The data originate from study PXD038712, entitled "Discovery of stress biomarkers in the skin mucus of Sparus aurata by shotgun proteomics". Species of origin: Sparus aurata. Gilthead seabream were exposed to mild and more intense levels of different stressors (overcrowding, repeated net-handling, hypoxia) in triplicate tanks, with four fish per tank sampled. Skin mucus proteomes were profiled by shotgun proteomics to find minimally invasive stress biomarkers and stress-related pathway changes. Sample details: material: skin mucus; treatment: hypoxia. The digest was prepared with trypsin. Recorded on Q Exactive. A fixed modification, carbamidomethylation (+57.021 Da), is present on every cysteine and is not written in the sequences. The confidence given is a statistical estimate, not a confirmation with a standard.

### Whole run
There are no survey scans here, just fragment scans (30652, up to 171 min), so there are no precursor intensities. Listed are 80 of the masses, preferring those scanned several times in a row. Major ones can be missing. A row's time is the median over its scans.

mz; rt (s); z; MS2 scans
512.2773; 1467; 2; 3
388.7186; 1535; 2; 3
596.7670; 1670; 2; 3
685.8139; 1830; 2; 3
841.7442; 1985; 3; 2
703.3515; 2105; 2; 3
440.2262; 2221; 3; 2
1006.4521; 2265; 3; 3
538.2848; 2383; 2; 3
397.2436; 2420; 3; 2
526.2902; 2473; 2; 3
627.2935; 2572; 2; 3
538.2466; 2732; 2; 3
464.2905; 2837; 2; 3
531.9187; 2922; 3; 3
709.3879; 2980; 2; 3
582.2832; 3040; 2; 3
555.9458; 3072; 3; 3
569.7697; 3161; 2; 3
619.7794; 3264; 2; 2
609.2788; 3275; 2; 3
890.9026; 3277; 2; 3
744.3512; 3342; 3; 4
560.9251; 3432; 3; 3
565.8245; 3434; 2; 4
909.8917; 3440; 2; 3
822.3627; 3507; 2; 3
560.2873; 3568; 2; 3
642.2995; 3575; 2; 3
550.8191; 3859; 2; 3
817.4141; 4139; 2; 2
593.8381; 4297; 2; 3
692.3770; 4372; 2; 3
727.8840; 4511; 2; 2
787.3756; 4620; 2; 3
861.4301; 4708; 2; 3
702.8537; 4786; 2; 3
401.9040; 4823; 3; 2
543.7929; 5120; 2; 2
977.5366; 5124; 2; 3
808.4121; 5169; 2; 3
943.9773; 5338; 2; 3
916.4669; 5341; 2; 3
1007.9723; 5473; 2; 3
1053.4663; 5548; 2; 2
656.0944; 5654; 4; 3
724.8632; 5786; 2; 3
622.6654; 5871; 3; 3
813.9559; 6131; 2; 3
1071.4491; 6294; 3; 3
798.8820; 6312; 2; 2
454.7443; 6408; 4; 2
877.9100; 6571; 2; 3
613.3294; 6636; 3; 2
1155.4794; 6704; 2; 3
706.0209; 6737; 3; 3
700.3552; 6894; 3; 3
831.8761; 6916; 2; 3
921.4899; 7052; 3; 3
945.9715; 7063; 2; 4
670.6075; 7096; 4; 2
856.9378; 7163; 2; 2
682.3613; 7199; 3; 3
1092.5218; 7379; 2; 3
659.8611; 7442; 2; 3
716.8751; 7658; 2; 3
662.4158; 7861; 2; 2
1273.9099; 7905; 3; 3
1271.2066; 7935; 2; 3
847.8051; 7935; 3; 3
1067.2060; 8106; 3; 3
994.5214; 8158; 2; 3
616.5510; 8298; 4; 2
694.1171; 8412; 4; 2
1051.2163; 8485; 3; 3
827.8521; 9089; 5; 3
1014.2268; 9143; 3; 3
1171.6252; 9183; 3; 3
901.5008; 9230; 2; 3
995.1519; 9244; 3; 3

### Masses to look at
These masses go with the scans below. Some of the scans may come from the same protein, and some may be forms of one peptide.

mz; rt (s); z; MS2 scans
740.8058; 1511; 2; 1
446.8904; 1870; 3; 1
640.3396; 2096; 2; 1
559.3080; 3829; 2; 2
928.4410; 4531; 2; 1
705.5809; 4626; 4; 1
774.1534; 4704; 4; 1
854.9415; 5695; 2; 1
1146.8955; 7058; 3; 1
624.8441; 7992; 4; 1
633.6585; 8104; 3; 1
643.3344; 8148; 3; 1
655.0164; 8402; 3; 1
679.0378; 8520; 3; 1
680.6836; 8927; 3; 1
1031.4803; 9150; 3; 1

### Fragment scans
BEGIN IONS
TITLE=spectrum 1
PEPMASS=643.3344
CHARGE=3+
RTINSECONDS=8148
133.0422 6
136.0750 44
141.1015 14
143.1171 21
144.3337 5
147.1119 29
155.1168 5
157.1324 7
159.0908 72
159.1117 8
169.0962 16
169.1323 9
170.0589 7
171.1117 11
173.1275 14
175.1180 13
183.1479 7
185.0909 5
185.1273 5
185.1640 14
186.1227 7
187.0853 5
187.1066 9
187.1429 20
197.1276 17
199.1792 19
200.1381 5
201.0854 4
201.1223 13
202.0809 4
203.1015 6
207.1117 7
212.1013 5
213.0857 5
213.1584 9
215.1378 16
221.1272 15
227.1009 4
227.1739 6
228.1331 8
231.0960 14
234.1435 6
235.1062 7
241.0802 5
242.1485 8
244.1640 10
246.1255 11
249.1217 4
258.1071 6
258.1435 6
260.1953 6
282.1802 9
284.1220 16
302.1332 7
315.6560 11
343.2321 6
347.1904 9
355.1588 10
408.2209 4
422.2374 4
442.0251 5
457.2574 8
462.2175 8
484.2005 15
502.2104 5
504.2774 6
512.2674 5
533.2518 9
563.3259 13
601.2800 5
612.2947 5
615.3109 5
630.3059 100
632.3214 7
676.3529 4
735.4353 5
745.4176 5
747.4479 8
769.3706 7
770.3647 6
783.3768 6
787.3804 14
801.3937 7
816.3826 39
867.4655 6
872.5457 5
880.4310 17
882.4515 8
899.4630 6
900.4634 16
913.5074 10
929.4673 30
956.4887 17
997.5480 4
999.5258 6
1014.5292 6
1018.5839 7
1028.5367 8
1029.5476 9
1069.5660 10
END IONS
Fragment matches: 147.1119 is y1 +K, 347.1904 is y3 +AE, 462.2175 is y4 +D, 533.2518 is y5 +A, 630.3059 is y6 +P, 315.6560 is y6(2+), 816.3826 is y7 +W, 929.4673 is y8 +L, 1028.5367 is y9 +V, 187.1066 is b2 +VS, 787.3804 is b7, 900.4634 is b8 +L, 999.5258 is b9 +V, 258.1435 is y2-H2O, 612.2947 is y6-H2O, 169.0962 is b2-H2O, 282.1802 is b3-H2O, 512.2674 is b5-H2O, 769.3706 is b7-H2O, 882.4515 is b8-H2O, 159.1117 is a2, 258.1071 is int. ADA, 284.1220 is int. PAD, 355.1588 is int. PADA, 484.2005 is int. PADAE, 159.0908 is imm. W, 1029.5476 is y9+i
Candidate: VSLTEEQLVLWPADAEK [fairly confident]
Protein: 2',3'-cyclic-nucleotide 3'-phosphodiesterase (cnp, A0A671XM69)

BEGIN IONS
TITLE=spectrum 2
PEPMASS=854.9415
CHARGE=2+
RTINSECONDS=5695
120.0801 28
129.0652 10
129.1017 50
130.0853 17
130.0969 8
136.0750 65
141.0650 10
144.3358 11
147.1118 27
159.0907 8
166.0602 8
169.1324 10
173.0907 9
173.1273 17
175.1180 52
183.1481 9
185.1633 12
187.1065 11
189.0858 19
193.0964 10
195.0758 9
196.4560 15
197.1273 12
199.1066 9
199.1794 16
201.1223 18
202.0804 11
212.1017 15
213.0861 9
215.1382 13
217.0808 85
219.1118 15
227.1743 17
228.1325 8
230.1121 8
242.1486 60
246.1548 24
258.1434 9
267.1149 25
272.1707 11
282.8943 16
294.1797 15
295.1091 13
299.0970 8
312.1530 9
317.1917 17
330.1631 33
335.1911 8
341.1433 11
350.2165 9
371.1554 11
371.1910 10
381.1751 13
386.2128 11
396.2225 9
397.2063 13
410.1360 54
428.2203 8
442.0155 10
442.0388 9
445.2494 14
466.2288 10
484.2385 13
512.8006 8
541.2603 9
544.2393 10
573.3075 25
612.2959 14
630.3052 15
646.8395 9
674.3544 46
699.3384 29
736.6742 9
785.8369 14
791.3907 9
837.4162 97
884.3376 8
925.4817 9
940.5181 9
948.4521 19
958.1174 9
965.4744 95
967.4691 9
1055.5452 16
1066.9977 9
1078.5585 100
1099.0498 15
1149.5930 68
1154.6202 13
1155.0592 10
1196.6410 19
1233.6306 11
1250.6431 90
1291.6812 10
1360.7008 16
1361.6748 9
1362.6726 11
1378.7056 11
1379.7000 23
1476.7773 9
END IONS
Fragment matches: -
Candidate: none found

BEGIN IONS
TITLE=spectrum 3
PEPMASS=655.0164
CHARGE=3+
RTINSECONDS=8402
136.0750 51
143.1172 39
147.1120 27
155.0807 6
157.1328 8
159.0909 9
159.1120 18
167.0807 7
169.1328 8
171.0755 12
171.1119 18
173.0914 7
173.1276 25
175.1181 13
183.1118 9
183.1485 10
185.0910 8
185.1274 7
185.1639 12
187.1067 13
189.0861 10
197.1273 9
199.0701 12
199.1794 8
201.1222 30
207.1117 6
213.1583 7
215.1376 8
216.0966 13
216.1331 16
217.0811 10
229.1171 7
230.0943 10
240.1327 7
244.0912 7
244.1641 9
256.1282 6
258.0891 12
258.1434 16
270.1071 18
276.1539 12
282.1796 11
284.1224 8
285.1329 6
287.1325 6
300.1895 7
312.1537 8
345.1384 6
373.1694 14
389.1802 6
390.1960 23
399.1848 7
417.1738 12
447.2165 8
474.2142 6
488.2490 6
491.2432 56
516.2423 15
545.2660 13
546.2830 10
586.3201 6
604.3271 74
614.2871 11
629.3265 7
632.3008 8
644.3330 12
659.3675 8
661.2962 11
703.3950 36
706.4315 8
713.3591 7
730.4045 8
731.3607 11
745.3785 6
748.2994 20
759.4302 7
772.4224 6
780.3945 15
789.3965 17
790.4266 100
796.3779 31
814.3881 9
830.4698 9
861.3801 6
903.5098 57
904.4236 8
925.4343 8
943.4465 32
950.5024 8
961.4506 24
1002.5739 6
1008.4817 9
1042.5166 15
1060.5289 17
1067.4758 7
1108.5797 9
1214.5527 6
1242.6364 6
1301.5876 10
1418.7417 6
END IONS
Fragment matches: 147.1120 is y1 +K, 276.1539 is y2 +E, 390.1960 is y3 +N, 491.2432 is y4 +T, 604.3271 is y5 +L, 703.3950 is y6 +V, 790.4266 is y7 +S, 903.5098 is y8 +L, 1002.5739 is y9 +V, 1418.7417 is y13, 217.0811 is b2 +ES, 814.3881 is b8, 961.4506 is b9 +F, 1060.5289 is b10 +V, 258.1434 is y2-H2O, 373.1694 is y3-NH3, 474.2142 is y4-NH3, 586.3201 is y5-H2O, 772.4224 is y7-H2O, 199.0701 is b2-H2O, 312.1537 is b3-H2O, 399.1848 is b4-H2O, 796.3779 is b8-H2O, 943.4465 is b9-H2O, 1042.5166 is b10-H2O, 1242.6364 is b12-H2O, 189.0861 is a2, 155.0807 is int. PG, 159.1120 is int. SV-CO, 173.1276 is int. SL-CO, 183.1118 is int. SL-H2O, 185.1639 is int. VL-CO, 187.1067 is int. SV, 197.1273 is int. LT-H2O, 201.1222 is int. SL, 213.1583 is int. VL, 215.1376 is int. LT, 216.0966 is int. TN, 216.1331 is int. SK, 244.0912 is int. NE, 270.1071 is int. PGD, 282.1796 is int. VLS-H2O, 300.1895 is int. VLS, 345.1384 is int. TNE, 417.1738 is int. PGDF, 516.2423 is int. PGDFV, 629.3265 is int. PGDFVL
Candidate: ESLSKPGDFVLSVLTNEK [confident]
Protein: protein-tyrosine-phosphatase (PTPN6, A0A671WLW3)

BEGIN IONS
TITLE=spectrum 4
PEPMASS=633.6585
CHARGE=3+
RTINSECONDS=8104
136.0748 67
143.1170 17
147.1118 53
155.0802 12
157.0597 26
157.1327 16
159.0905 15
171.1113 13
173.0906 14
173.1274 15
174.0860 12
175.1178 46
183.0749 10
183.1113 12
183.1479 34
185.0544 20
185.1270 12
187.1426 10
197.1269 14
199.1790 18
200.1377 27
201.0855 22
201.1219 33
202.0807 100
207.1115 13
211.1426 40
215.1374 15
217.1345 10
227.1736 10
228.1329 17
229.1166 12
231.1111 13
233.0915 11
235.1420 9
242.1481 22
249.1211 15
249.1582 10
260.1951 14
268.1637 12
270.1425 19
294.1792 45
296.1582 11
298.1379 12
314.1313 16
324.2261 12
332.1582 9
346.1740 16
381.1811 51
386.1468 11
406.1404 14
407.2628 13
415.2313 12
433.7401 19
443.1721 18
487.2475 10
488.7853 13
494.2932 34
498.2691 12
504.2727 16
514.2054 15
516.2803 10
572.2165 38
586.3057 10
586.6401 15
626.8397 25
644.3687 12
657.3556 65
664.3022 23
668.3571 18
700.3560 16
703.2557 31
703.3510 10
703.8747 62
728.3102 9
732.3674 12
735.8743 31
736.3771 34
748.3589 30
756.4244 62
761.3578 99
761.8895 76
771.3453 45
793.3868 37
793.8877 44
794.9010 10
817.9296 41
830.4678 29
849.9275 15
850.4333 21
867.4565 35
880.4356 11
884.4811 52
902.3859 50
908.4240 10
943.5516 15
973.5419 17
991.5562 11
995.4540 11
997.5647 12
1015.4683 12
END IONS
Fragment matches: 147.1118 is y1 +K, 294.1792 is y2 +F, 407.2628 is y3 +L, 494.2932 is y4 +S, 657.3556 is y5 +Y, 756.4244 is y6 +V, 884.4811 is y7 +Q, 997.5647 is y8 +L, 200.1377 is b2 +AK, 771.3453 is b7, 902.3859 is b8 +M, 1015.4683 is b9 +L, 867.4565 is y7-NH3, 433.7401 is y7-H2O(2+), 183.1113 is b2-NH3, 314.1313 is int. PTD, 443.1721 is int. PTDE, 572.2165 is int. PTDEE, 703.2557 is int. PTDEEM, 136.0748 is imm. Y
Candidate: AKPTDEEMLQVYSLFK [confident]
Protein: Acyl-CoA-binding protein (DBI, A0A671VIW1)
Likely co-fragmented peptide: KLPLGFTFSFPCQQTK, charge 3, m/z 633.67; its peaks: 504.2727 is y4, 664.3022 is y5, 761.3578 is y6, 908.4240 is y7, 991.5562 is b9, 995.4540 is y8

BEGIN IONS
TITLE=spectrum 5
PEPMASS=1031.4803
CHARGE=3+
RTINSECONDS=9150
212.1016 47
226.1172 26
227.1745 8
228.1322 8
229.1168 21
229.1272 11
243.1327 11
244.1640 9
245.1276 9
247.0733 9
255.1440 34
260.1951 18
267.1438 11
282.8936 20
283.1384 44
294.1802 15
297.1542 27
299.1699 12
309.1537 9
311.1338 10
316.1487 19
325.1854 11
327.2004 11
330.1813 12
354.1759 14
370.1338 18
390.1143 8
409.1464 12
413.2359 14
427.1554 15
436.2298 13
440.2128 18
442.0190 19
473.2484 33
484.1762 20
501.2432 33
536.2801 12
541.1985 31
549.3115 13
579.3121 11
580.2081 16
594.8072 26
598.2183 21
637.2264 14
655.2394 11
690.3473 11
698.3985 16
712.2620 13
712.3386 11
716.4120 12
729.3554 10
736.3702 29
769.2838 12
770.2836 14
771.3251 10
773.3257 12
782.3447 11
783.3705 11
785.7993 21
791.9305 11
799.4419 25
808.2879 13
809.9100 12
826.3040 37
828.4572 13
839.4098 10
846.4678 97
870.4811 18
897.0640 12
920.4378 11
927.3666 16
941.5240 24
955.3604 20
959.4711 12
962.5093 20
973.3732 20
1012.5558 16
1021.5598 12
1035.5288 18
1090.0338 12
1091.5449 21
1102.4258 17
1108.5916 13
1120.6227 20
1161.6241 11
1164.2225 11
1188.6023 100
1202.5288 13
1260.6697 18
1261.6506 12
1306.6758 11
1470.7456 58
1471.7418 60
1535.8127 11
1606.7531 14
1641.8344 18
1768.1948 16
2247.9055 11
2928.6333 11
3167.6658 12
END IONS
Fragment matches: -
Candidate: unidentified

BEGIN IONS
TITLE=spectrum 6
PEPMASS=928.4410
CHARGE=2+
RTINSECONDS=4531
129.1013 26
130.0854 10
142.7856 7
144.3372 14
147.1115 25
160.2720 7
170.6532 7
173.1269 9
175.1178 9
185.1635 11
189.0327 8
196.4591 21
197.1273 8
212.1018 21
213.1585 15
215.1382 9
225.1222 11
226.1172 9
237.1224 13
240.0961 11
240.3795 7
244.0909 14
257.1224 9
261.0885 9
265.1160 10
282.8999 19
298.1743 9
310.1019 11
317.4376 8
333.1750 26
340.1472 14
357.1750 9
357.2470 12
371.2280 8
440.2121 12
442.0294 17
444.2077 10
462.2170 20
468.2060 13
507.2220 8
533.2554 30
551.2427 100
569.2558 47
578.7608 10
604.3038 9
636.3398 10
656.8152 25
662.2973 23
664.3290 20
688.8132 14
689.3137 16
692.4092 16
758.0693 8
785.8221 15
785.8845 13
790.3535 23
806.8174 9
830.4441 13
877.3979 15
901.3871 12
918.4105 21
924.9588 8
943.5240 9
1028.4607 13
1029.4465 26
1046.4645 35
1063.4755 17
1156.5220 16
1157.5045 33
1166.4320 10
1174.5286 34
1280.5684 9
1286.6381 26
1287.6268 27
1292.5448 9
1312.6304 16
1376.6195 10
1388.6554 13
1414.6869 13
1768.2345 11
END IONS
Fragment matches: 147.1115 is y1 +K, 333.1750 is y3 +GE, 462.2170 is y4 +E, 533.2554 is y5 +A, 662.2973 is y6 +E, 790.3535 is y7 +Q, 918.4105 is y8 +Q, 1046.4645 is y9 +Q, 1174.5286 is y10 +Q, 1388.6554 is y12 +TL, 225.1222 is b2 +[Gln->pyro-Glu]-QL, 340.1472 is b3 +D, 468.2060 is b4 +Q, 569.2558 is b5 +T, 129.1013 is y1-H2O, 130.0854 is y1-NH3, 444.2077 is y4-H2O, 901.3871 is y8-NH3, 1028.4607 is y9-H2O, 1029.4465 is y9-NH3, 1156.5220 is y10-H2O, 1157.5045 is y10-NH3, 578.7608 is y10-H2O(2+), 551.2427 is b5-H2O, 664.3290 is b6-H2O, 197.1273 is a2, 440.2121 is a4, 215.1382 is int. TL, 244.0909 is int. DQ, 257.1224 is int. QQ, 357.1750 is int. LDQ
Candidate: [Gln->pyro-Glu]-QLDQTLQQQQEAEGEK [confident]
Protein: protein-tyrosine-phosphatase (PTPN6, A0A671WLW3)
Likely co-fragmented peptide: LVASAQGGNDISLNNLNR, charge 2, m/z 928.49; its peaks: 175.1178 is y1, 213.1585 is b2, 371.2280 is b4, 830.4441 is y7, 943.5240 is y8, 1286.6381 is y12, 1414.6869 is y13

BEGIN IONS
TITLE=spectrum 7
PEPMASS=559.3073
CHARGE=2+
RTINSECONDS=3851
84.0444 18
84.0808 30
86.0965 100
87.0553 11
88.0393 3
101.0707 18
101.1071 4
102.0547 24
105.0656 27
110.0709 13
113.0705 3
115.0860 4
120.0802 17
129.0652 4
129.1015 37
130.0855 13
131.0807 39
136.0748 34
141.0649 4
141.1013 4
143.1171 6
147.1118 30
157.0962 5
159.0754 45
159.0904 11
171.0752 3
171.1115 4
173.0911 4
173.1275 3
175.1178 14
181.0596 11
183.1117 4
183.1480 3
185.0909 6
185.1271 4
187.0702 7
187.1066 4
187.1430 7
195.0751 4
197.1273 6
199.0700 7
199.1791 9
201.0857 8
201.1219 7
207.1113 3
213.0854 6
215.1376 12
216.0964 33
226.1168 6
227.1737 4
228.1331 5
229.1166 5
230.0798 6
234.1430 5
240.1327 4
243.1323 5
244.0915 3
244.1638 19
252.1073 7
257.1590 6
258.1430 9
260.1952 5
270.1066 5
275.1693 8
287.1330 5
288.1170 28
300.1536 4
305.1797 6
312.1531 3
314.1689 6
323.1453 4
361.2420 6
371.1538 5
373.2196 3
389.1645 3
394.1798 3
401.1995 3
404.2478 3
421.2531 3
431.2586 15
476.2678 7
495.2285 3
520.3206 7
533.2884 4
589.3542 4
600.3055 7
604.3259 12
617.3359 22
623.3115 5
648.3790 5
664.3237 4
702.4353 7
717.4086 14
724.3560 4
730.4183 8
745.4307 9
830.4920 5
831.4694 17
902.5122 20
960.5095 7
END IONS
Fragment matches: 147.1118 is y1 +K, 234.1430 is y2 +S, 305.1797 is y3 +A, 404.2478 is y4 +V, 533.2884 is y5 +E, 604.3259 is y6 +A, 717.4086 is y7 +L, 830.4920 is y8 +I, 159.0754 is b2 +TG, 288.1170 is b3 +E, 401.1995 is b4 +I, 129.1015 is y1-H2O, 130.0855 is y1-NH3, 258.1430 is y5-H2O(2+), 141.0649 is b2-H2O, 270.1066 is b3-H2O, 131.0807 is a2, 300.1536 is int. GEI, 314.1689 is int. LAE, 84.0444 is imm. E-H2O, 84.0808 is imm. K-NH3, 86.0965 is imm. L/I, 101.1071 is imm. K, 102.0547 is imm. E
Candidate: TGEILAEVASK [confident]
Protein: Pre-mRNA-processing factor 6 (PRPF6, A0A671WGW6)
Likely co-fragmented peptide: SAETLWGVQK, charge 2, m/z 559.79; its peaks: 275.1693 is y2, 389.1645 is b4, 431.2586 is y4, 617.3359 is y5, 730.4183 is y6, 831.4694 is y7, 960.5095 is y8

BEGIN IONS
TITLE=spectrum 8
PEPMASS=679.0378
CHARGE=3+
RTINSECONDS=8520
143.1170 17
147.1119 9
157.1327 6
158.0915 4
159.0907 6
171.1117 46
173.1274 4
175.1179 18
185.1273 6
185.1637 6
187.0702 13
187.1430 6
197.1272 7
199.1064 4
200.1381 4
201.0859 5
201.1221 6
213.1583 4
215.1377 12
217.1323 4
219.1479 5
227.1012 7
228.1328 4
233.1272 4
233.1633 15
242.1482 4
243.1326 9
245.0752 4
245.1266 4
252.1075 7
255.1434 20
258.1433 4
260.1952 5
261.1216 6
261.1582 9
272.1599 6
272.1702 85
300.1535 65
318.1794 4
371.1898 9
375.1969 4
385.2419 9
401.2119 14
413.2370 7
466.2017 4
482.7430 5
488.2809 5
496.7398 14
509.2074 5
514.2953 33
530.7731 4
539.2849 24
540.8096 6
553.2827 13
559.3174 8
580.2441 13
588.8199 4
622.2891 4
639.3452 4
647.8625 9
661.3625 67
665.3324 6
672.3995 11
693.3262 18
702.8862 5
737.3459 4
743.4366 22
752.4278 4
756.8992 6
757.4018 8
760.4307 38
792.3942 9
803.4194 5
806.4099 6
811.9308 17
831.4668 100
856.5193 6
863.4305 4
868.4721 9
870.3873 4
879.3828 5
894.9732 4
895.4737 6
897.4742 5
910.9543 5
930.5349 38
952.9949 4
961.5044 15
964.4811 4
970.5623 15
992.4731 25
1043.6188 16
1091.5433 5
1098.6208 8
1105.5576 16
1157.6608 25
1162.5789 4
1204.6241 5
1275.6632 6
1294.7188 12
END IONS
Fragment matches: 175.1179 is y1 +R, 272.1702 is y2 +P, 401.2119 is y3 +E, 514.2953 is y4 +L, 661.3625 is y5 +F, 760.4307 is y6 +V, 831.4668 is y7 +A, 930.5349 is y8 +V, 1043.6188 is y9 +L, 1157.6608 is y10 +N, 1294.7188 is y11 +H, 647.8625 is y11(2+), 811.9308 is y14(2+) +AEQ, 868.4721 is y15(2+) +I, 961.5044 is y17(2+) +GE, 171.1117 is b2 +LG, 300.1535 is b3 +E, 413.2370 is b4 +I, 992.4731 is b9, 496.7398 is b9(2+), 1105.5576 is b10 +L, 553.2827 is b10(2+), 1204.6241 is b11 +V, 1275.6632 is b12 +A, 158.0915 is y1-NH3, 255.1434 is y2-NH3, 639.3452 is y11-NH3(2+), 702.8862 is y12-H2O(2+), 803.4194 is y14-NH3(2+), 952.9949 is y17-NH3(2+), 143.1170 is a2, 272.1599 is a3, 385.2419 is a4, 964.4811 is a9, 157.1327 is int. IA-CO, 185.1273 is int. IA, 185.1637 is int. LV-CO, 187.0702 is int. GE, 199.1064 is int. EP-CO, 200.1381 is int. NL-CO, 201.0859 is int. AE, 213.1583 is int. LV, 215.1377 is int. EI-CO, 227.1012 is int. EP, 228.1328 is int. NL, 233.1633 is int. FL-CO, 243.1326 is int. EI, 252.1075 is int. HN, 261.1582 is int. FL, 318.1794 is int. AVF, 371.1898 is int. GEIA, 466.2017 is int. AEQH, 509.2074 is int. EQHN
Candidate: LGEIAEQHNLVAVFLEPR [confident]
Protein: 2',3'-cyclic-nucleotide 3'-phosphodiesterase (cnp, A0A671XM69)

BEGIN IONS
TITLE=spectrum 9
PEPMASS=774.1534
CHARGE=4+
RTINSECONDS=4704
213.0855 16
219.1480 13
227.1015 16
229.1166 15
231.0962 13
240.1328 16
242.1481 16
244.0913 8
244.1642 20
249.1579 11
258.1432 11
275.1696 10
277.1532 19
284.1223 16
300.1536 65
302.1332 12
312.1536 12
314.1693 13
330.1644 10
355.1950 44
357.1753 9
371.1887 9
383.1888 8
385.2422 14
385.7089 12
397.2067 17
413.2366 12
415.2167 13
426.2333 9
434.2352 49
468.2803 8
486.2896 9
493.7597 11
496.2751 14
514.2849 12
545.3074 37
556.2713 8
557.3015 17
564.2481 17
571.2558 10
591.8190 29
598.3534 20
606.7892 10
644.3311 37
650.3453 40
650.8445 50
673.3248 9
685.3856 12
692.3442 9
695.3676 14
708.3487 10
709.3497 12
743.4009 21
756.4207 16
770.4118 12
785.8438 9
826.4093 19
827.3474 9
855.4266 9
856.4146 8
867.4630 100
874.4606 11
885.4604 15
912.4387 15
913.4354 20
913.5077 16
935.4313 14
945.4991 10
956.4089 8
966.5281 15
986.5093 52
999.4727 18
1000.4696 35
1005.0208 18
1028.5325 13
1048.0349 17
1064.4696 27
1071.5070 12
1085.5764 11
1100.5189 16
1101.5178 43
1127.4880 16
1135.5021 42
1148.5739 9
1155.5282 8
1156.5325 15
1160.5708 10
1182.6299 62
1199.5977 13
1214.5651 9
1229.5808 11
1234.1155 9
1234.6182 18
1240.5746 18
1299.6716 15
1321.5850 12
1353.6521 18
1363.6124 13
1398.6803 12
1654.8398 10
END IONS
Fragment matches: 244.1642 is y2 +PK, 598.3534 is y5 +PEK, 685.3856 is y6 +S, 756.4207 is y7 +A, 885.4604 is y8 +E, 986.5093 is y9 +T, 493.7597 is y9(2+), 1085.5764 is y10 +V, 1182.6299 is y11 +P, 591.8190 is y11(2+), 1048.0349 is y20(2+), 1234.1155 is y24(2+), 314.1693 is b3 +LAE, 415.2167 is b4 +T, 514.2849 is b5 +V, 242.1481 is y4-H2O(2+), 397.2067 is b4-H2O, 496.2751 is b5-H2O, 486.2896 is a5, 240.1328 is int. PAA, 284.1223 is int. AET-H2O, 302.1332 is int. AET, 312.1536 is int. ETV-H2O, 330.1644 is int. ETV, 355.1950 is int. PEK, 385.2422 is int. TVLA, 426.2333 is int. EKPA, 1234.6182 is y24(2+)+i
Candidate: LAETVLATEASPEKPAATMPVTEASPEKPK [fairly confident]
Protein: 2',3'-cyclic-nucleotide 3'-phosphodiesterase (cnp, A0A671XM69)

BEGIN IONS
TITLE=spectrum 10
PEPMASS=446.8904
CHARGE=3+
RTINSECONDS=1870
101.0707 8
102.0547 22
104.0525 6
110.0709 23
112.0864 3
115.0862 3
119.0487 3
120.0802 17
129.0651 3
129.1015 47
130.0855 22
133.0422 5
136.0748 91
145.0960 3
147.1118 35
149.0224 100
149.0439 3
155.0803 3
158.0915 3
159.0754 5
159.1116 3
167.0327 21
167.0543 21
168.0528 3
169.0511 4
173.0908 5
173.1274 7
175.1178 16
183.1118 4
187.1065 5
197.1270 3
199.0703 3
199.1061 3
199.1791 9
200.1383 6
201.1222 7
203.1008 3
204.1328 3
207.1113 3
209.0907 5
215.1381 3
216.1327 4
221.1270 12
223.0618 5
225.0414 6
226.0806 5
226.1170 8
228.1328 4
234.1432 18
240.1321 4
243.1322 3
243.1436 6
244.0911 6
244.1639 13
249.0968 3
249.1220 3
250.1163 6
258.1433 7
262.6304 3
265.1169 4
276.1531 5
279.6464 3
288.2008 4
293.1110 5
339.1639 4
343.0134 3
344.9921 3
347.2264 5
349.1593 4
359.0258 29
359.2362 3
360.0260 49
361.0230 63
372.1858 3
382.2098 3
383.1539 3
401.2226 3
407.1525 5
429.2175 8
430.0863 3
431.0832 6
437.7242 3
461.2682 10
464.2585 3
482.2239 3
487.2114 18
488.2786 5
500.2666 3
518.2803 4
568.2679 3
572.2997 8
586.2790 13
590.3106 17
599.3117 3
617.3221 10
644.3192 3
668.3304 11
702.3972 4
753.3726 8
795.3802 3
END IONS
Fragment matches: 147.1118 is y1 +K, 234.1432 is y2 +S, 347.2264 is y3 +L, 461.2682 is y4 +N, 590.3106 is y5 +E, 753.3726 is y6 +Y, 243.1436 is b2 +NK, 372.1858 is b3 +E, 487.2114 is b4 +D, 586.2790 is b5 +V, 129.1015 is y1-H2O, 130.0855 is y1-NH3, 216.1327 is y2-H2O, 572.2997 is y5-H2O, 226.1170 is b2-NH3, 568.2679 is b5-H2O, 407.1525 is int. YEN, 102.0547 is imm. E, 136.0748 is imm. Y
Candidate: NKEDVYENLSK [confident]
Protein: protein-tyrosine-phosphatase (PTPN6, A0A671WLW3)

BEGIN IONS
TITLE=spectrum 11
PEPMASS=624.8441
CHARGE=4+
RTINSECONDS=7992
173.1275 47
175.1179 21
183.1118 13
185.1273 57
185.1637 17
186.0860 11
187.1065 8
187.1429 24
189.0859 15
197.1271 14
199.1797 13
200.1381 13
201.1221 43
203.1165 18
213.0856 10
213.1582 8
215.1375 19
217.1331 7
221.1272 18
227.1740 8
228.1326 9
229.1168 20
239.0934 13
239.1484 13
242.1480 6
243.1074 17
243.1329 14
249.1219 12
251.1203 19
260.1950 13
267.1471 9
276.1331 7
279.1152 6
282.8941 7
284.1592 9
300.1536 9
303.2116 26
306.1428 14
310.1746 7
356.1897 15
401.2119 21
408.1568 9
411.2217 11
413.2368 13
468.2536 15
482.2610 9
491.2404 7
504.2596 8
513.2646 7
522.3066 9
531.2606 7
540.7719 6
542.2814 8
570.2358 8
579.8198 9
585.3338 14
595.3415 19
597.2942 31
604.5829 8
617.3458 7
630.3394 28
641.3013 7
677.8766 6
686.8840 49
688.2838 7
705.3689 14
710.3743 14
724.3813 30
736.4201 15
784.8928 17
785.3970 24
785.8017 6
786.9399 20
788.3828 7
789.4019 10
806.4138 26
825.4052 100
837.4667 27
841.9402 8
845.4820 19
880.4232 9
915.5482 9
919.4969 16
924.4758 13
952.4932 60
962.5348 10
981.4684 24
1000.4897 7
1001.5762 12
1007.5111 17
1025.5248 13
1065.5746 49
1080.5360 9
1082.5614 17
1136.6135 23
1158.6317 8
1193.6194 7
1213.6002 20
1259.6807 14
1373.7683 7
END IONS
Fragment matches: 260.1950 is y2 +LK, 187.1429 is y3(2+) +L, 617.3458 is y5 +DE, 915.5482 is y8 +GLK, 522.3066 is y9(2+) +Q, 1158.6317 is y10 +D, 579.8198 is y10(2+), 1259.6807 is y11 +T, 630.3394 is y11(2+), 686.8840 is y12(2+) +L, 736.4201 is y13(2+) +V, 786.9399 is y14(2+) +T, 468.2536 is b4, 597.2942 is b5 +E, 710.3743 is b6 +L, 825.4052 is b7 +D, 924.4758 is b8 +V, 1025.5248 is b9 +T, 513.2646 is b9(2+), 677.8766 is y12-H2O(2+), 239.1484 is b2-NH3, 1007.5111 is b9-H2O, 504.2596 is b9-H2O(2+), 570.2358 is int. PDELD
Candidate: VRPDELDVTVLTDQGLKDELLK [confident]
Protein: Thymopoietin a (tmpoa, A0A671V601)

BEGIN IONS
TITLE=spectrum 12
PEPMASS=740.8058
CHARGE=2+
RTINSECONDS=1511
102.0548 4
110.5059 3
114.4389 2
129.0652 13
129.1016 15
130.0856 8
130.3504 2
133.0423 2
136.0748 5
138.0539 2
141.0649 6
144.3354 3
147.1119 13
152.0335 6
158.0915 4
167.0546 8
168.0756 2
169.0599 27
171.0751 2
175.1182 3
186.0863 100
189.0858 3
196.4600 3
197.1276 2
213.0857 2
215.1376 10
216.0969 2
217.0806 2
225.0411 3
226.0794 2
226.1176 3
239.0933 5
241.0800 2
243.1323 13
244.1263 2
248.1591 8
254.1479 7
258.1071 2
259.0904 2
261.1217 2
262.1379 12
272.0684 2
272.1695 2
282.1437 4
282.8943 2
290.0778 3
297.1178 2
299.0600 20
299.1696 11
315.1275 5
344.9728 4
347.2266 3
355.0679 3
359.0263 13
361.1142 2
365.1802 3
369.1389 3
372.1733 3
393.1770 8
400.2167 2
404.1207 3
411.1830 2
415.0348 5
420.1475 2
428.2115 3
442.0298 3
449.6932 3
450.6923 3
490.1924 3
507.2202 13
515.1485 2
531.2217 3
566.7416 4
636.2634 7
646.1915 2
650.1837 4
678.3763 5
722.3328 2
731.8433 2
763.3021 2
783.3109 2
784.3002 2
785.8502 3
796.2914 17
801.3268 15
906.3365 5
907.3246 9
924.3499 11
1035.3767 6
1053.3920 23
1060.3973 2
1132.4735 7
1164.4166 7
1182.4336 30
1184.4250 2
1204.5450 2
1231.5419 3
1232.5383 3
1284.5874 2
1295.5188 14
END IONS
Fragment matches: 147.1119 is y1 +K, 262.1379 is y2 +D, 393.1770 is y3 +M, 507.2202 is y4 +N, 636.2634 is y5 +E, 796.2914 is y6 +C, 924.3499 is y7 +Q, 1053.3920 is y8 +E, 1182.4336 is y9 +E, 1295.5188 is y10 +I, 186.0863 is b2 +GQ, 299.1696 is b3 +I, 428.2115 is b4 +E, 129.1016 is y1-H2O, 130.0856 is y1-NH3, 244.1263 is y2-H2O, 490.1924 is y4-NH3, 906.3365 is y7-H2O, 907.3246 is y7-NH3, 1035.3767 is y8-H2O, 1164.4166 is y9-H2O, 168.0756 is b2-H2O, 169.0599 is b2-NH3, 282.1437 is b3-NH3, 411.1830 is b4-NH3, 158.0915 is a2, 400.2167 is a4, 215.1376 is int. IE-CO, 241.0800 is int. EE-H2O, 243.1323 is int. IE, 258.1071 is int. EQ, 259.0904 is int. EE, 272.0684 is int. CE-H2O, 290.0778 is int. CE, 361.1142 is int. NMD, 372.1733 is int. IEE, 404.1207 is int. CEN, 102.0548 is imm. E, 133.0423 is imm. C(cam)
Candidate: GQIEEQCENMDK [confident]
Protein: Pre-mRNA-processing factor 6 (PRPF6, A0A671WGW6)

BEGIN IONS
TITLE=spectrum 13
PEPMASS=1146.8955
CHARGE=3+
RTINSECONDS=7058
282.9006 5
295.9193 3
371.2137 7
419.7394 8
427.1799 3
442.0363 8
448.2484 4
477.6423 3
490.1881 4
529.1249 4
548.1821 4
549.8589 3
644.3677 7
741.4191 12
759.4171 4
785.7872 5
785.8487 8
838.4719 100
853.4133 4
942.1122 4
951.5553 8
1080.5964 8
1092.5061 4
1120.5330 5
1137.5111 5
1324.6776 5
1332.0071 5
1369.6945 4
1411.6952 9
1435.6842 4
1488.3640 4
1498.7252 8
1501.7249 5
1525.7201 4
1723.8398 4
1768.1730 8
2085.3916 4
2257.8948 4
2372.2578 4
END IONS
Fragment matches: 448.2484 is y4, 644.3677 is y6 +PV, 741.4191 is y7 +P, 371.2137 is y7(2+), 838.4719 is y8 +P, 419.7394 is y8(2+), 951.5553 is y9 +L, 1080.5964 is y10 +E, 1411.6952 is y13 +SDE, 1498.7252 is y14 +S, 1120.5330 is b10
Candidate: NLTAQNNQHVTATTLDAFSSDEELPPPVVSSR [fairly confident]
Protein: Thymopoietin a (tmpoa, A0A671V601)

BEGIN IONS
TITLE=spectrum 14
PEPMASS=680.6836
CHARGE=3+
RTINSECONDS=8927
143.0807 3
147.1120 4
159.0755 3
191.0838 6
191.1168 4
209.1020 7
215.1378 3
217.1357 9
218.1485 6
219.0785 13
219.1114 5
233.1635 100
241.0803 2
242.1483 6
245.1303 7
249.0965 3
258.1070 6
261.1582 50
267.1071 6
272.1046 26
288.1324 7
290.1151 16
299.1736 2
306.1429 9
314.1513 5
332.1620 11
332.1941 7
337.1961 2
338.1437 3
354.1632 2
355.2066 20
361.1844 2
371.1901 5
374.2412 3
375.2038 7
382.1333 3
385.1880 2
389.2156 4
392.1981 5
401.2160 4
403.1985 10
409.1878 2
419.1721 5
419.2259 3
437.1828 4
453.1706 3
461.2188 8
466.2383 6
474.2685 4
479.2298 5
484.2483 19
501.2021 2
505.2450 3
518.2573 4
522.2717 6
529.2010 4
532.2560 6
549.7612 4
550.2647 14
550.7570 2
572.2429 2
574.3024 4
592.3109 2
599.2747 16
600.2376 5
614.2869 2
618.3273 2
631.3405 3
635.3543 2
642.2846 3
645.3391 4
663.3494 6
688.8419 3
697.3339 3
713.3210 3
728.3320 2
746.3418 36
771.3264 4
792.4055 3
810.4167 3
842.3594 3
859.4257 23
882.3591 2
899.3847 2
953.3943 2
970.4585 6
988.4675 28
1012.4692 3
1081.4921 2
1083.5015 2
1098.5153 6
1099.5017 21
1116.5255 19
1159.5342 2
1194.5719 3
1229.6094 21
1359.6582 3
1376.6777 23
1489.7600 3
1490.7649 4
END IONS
Fragment matches: 147.1120 is y1 +K, 218.1485 is y2 +A, 355.2066 is y3 +H, 484.2483 is y4 +E, 599.2747 is y5 +D, 746.3418 is y6 +F, 859.4257 is y7 +I, 988.4675 is y8 +E, 1116.5255 is y9 +Q, 1229.6094 is y10 +L, 1376.6777 is y11 +F, 688.8419 is y11(2+), 1489.7600 is y12 +I, 261.1582 is b2 +LF, 332.1941 is b3 +A, 419.2259 is b4 +S, 550.2647 is b5 +M, 663.3494 is b6 +I, 810.4167 is b7 +F, 337.1961 is y3-H2O, 466.2383 is y4-H2O, 728.3320 is y6-H2O, 970.4585 is y8-H2O, 1098.5153 is y9-H2O, 1099.5017 is y9-NH3, 549.7612 is y9-H2O(2+), 1359.6582 is y11-NH3, 401.2160 is b4-H2O, 532.2560 is b5-H2O, 645.3391 is b6-H2O, 792.4055 is b7-H2O, 233.1635 is a2, 522.2717 is a5, 635.3543 is a6, 159.0755 is int. AS, 191.0838 is int. SM-CO, 191.1168 is int. FA-CO, 209.1020 is int. HA, 217.1357 is int. MI-CO, 219.0785 is int. SM, 219.1114 is int. FA, 242.1483 is int. LQ, 245.1303 is int. MI, 249.0965 is int. EH-H2O, 258.1070 is int. QE, 267.1071 is int. EH, 272.1046 is int. ASM-H2O, 288.1324 is int. FAS-H2O, 290.1151 is int. ASM, 306.1429 is int. FAS, 314.1513 is int. SMI-H2O, 332.1620 is int. SMI, 338.1437 is int. EHA, 371.1901 is int. LQE, 374.2412 is int. IFL, 382.1333 is int. DEH, 389.2156 is int. FLQ, 392.1981 is int. MIF, 403.1985 is int. ASMI, 437.1828 is int. FASM, 453.1706 is int. DEHA, 479.2298 is int. SMIF, 518.2573 is int. FLQE, 529.2010 is int. FDEH, 1490.7649 is y12+i
Candidate: LFASMIFLQEIFDEHAK at M+1 [fairly confident]
Protein: EF-hand domain-containing protein (A0A671W847)

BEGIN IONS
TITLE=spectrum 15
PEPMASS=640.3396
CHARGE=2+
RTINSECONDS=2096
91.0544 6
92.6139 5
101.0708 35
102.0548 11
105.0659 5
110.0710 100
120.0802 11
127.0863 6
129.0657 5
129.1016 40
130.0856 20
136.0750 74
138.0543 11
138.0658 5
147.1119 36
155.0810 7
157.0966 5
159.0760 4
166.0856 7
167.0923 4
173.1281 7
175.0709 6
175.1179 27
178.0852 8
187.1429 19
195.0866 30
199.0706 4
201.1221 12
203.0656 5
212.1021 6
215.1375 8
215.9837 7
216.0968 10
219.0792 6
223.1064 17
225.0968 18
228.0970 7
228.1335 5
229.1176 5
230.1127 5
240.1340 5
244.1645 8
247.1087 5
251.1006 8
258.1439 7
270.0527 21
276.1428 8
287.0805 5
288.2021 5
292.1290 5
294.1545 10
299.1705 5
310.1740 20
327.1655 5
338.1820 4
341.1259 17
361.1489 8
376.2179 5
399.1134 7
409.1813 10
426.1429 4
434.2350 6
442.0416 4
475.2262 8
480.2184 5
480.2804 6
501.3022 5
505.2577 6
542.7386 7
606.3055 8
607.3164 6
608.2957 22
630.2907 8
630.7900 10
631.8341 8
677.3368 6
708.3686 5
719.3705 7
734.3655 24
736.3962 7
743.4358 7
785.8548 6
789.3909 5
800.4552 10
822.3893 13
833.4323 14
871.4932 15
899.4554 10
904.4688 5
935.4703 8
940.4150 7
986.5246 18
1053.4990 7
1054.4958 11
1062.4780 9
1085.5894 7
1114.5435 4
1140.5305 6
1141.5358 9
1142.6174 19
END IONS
Fragment matches: 175.1179 is y1 +R, 434.2350 is y4 +AST, 743.4358 is y7 +PIV, 800.4552 is y8 +G, 871.4932 is y9 +A, 986.5246 is y10 +D, 1085.5894 is y11 +V, 1142.6174 is y12 +G, 195.0866 is b2 +HG, 294.1545 is b3 +V, 409.1813 is b4 +D, 480.2184 is b5 +A, 276.1428 is b3-H2O, 167.0923 is a2, 240.1340 is int. VAS-H2O, 258.1439 is int. VAS, 110.0710 is imm. H
Candidate: HGVDAGPIVASTR [confident]
Protein: Thymopoietin a (tmpoa, A0A671V601)
Likely co-fragmented peptide: YSQYQQAVYK, charge 2, m/z 639.31; its peaks: 147.1119 is y1, 251.1006 is b2, 310.1740 is y2, 480.2804 is y4, 736.3962 is y6, 899.4554 is y7, 1114.5435 is y9

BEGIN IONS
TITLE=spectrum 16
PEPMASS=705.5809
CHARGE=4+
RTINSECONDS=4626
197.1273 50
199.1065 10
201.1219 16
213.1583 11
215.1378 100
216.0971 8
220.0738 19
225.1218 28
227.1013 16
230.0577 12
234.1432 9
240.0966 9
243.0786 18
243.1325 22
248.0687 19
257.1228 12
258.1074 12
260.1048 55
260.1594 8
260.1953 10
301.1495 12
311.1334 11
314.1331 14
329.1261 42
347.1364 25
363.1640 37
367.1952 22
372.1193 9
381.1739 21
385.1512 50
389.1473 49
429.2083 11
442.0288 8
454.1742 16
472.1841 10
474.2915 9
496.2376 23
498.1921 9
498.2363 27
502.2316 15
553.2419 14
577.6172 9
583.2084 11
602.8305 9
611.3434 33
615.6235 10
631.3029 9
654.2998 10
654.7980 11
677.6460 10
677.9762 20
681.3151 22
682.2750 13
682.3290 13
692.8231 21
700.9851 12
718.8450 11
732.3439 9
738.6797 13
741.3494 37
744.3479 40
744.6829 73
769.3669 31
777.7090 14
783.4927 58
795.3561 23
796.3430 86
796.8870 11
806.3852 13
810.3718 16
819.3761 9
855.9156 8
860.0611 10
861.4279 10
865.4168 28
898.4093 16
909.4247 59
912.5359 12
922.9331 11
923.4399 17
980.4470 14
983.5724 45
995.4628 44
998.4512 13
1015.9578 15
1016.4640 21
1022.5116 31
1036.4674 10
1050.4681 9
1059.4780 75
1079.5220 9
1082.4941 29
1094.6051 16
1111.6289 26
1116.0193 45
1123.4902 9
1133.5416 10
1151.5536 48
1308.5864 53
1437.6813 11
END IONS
Fragment matches: 367.1952 is y3 +GYK, 496.2376 is y4 +E, 769.3669 is y7 +SSV, 898.4093 is y8 +E, 995.4628 is y9 +P, 498.2363 is y9(2+), 1082.4941 is y10 +S, 1308.5864 is y12 +PE, 654.7980 is y12(2+), 718.8450 is y13(2+) +K, 796.8870 is y15(2+) +GV, 865.4168 is y16(2+) +H, 922.9331 is y17(2+) +D, 615.6235 is y17(3+), 980.4470 is y18(2+) +D, 1015.9578 is y19(2+) +A, 677.6460 is y19(3+), 1059.4780 is y20(2+) +S, 1116.0193 is y21(2+) +I, 744.3479 is y21(3+), 806.3852 is y23(3+) +SV, 243.1325 is b2 +EL, 1050.4681 is y20-H2O(2+), 225.1218 is b2-H2O, 385.1512 is b3-H2O, 472.1841 is b4-H2O, 215.1378 is a2, 314.1331 is int. PES, 329.1261 is int. CSV-H2O, 347.1364 is int. CSV, 677.9762 is y19(3+)+i, 744.6829 is y21(3+)+i, 923.4399 is y17(2+)+i, 1016.4640 is y19(2+)+i
Candidate: ELCSVISADDHGVKPESPESSVEGYK [confident]
Protein: 2',3'-cyclic-nucleotide 3'-phosphodiesterase (cnp, A0A671XM69)
Likely co-fragmented peptide: TAQQAEPLVVDLK, charge 2, m/z 706.39; its peaks: 260.1953 is y2, 301.1495 is b3, 429.2083 is b4, 474.2915 is y4, 783.4927 is y7, 912.5359 is y8, 983.5724 is y9, 1111.6289 is y10

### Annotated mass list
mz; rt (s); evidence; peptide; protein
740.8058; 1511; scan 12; GQIEEQCENMDK; PRPF6
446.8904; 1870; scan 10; NKEDVYENLSK; PTPN6
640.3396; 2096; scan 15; HGVDAGPIVASTR; tmpoa
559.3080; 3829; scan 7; TGEILAEVASK; PRPF6
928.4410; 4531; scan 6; [Gln->pyro-Glu]-QLDQTLQQQQEAEGEK; PTPN6
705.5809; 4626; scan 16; ELCSVISADDHGVKPESPESSVEGYK; cnp
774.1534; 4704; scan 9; LAETVLATEASPEKPAATMPVTEASPEKPK; cnp
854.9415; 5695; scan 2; unassigned; -
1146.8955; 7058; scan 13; NLTAQNNQHVTATTLDAFSSDEELPPPVVSSR; tmpoa
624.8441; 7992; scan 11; VRPDELDVTVLTDQGLKDELLK; tmpoa
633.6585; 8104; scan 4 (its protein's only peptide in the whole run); AKPTDEEMLQVYSLFK; DBI (rests on one peptide)
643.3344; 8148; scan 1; VSLTEEQLVLWPADAEK; cnp
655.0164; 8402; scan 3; ESLSKPGDFVLSVLTNEK; PTPN6
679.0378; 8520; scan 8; LGEIAEQHNLVAVFLEPR; cnp
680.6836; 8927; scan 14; LFASMIFLQEIFDEHAK at M+1; EF-hand domain-containing protein (A0A671W847)
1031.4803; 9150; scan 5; unassigned; -

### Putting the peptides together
- Scans 1, 8, 9 and 16: 4 peptides of 2',3'-cyclic-nucleotide 3'-phosphodiesterase (cnp, A0A671XM69). These scans cover residues 250-279, 390-415, 450-467 and 612-628 of its 734 residues.
- Scans 3, 6 and 10: 3 peptides of protein-tyrosine-phosphatase (PTPN6, A0A671WLW3). These scans cover residues 137-154, 227-242 and 552-562 of its 582 residues.
- Scans 7 and 12: 2 peptides of Pre-mRNA-processing factor 6 (PRPF6, A0A671WGW6). These scans cover residues 744-755 and 954-964 of its 969 residues.
- Scans 11, 13 and 15: 3 peptides of Thymopoietin a (tmpoa, A0A671V601). These scans cover residues 44-75 and 90-124 of its 603 residues.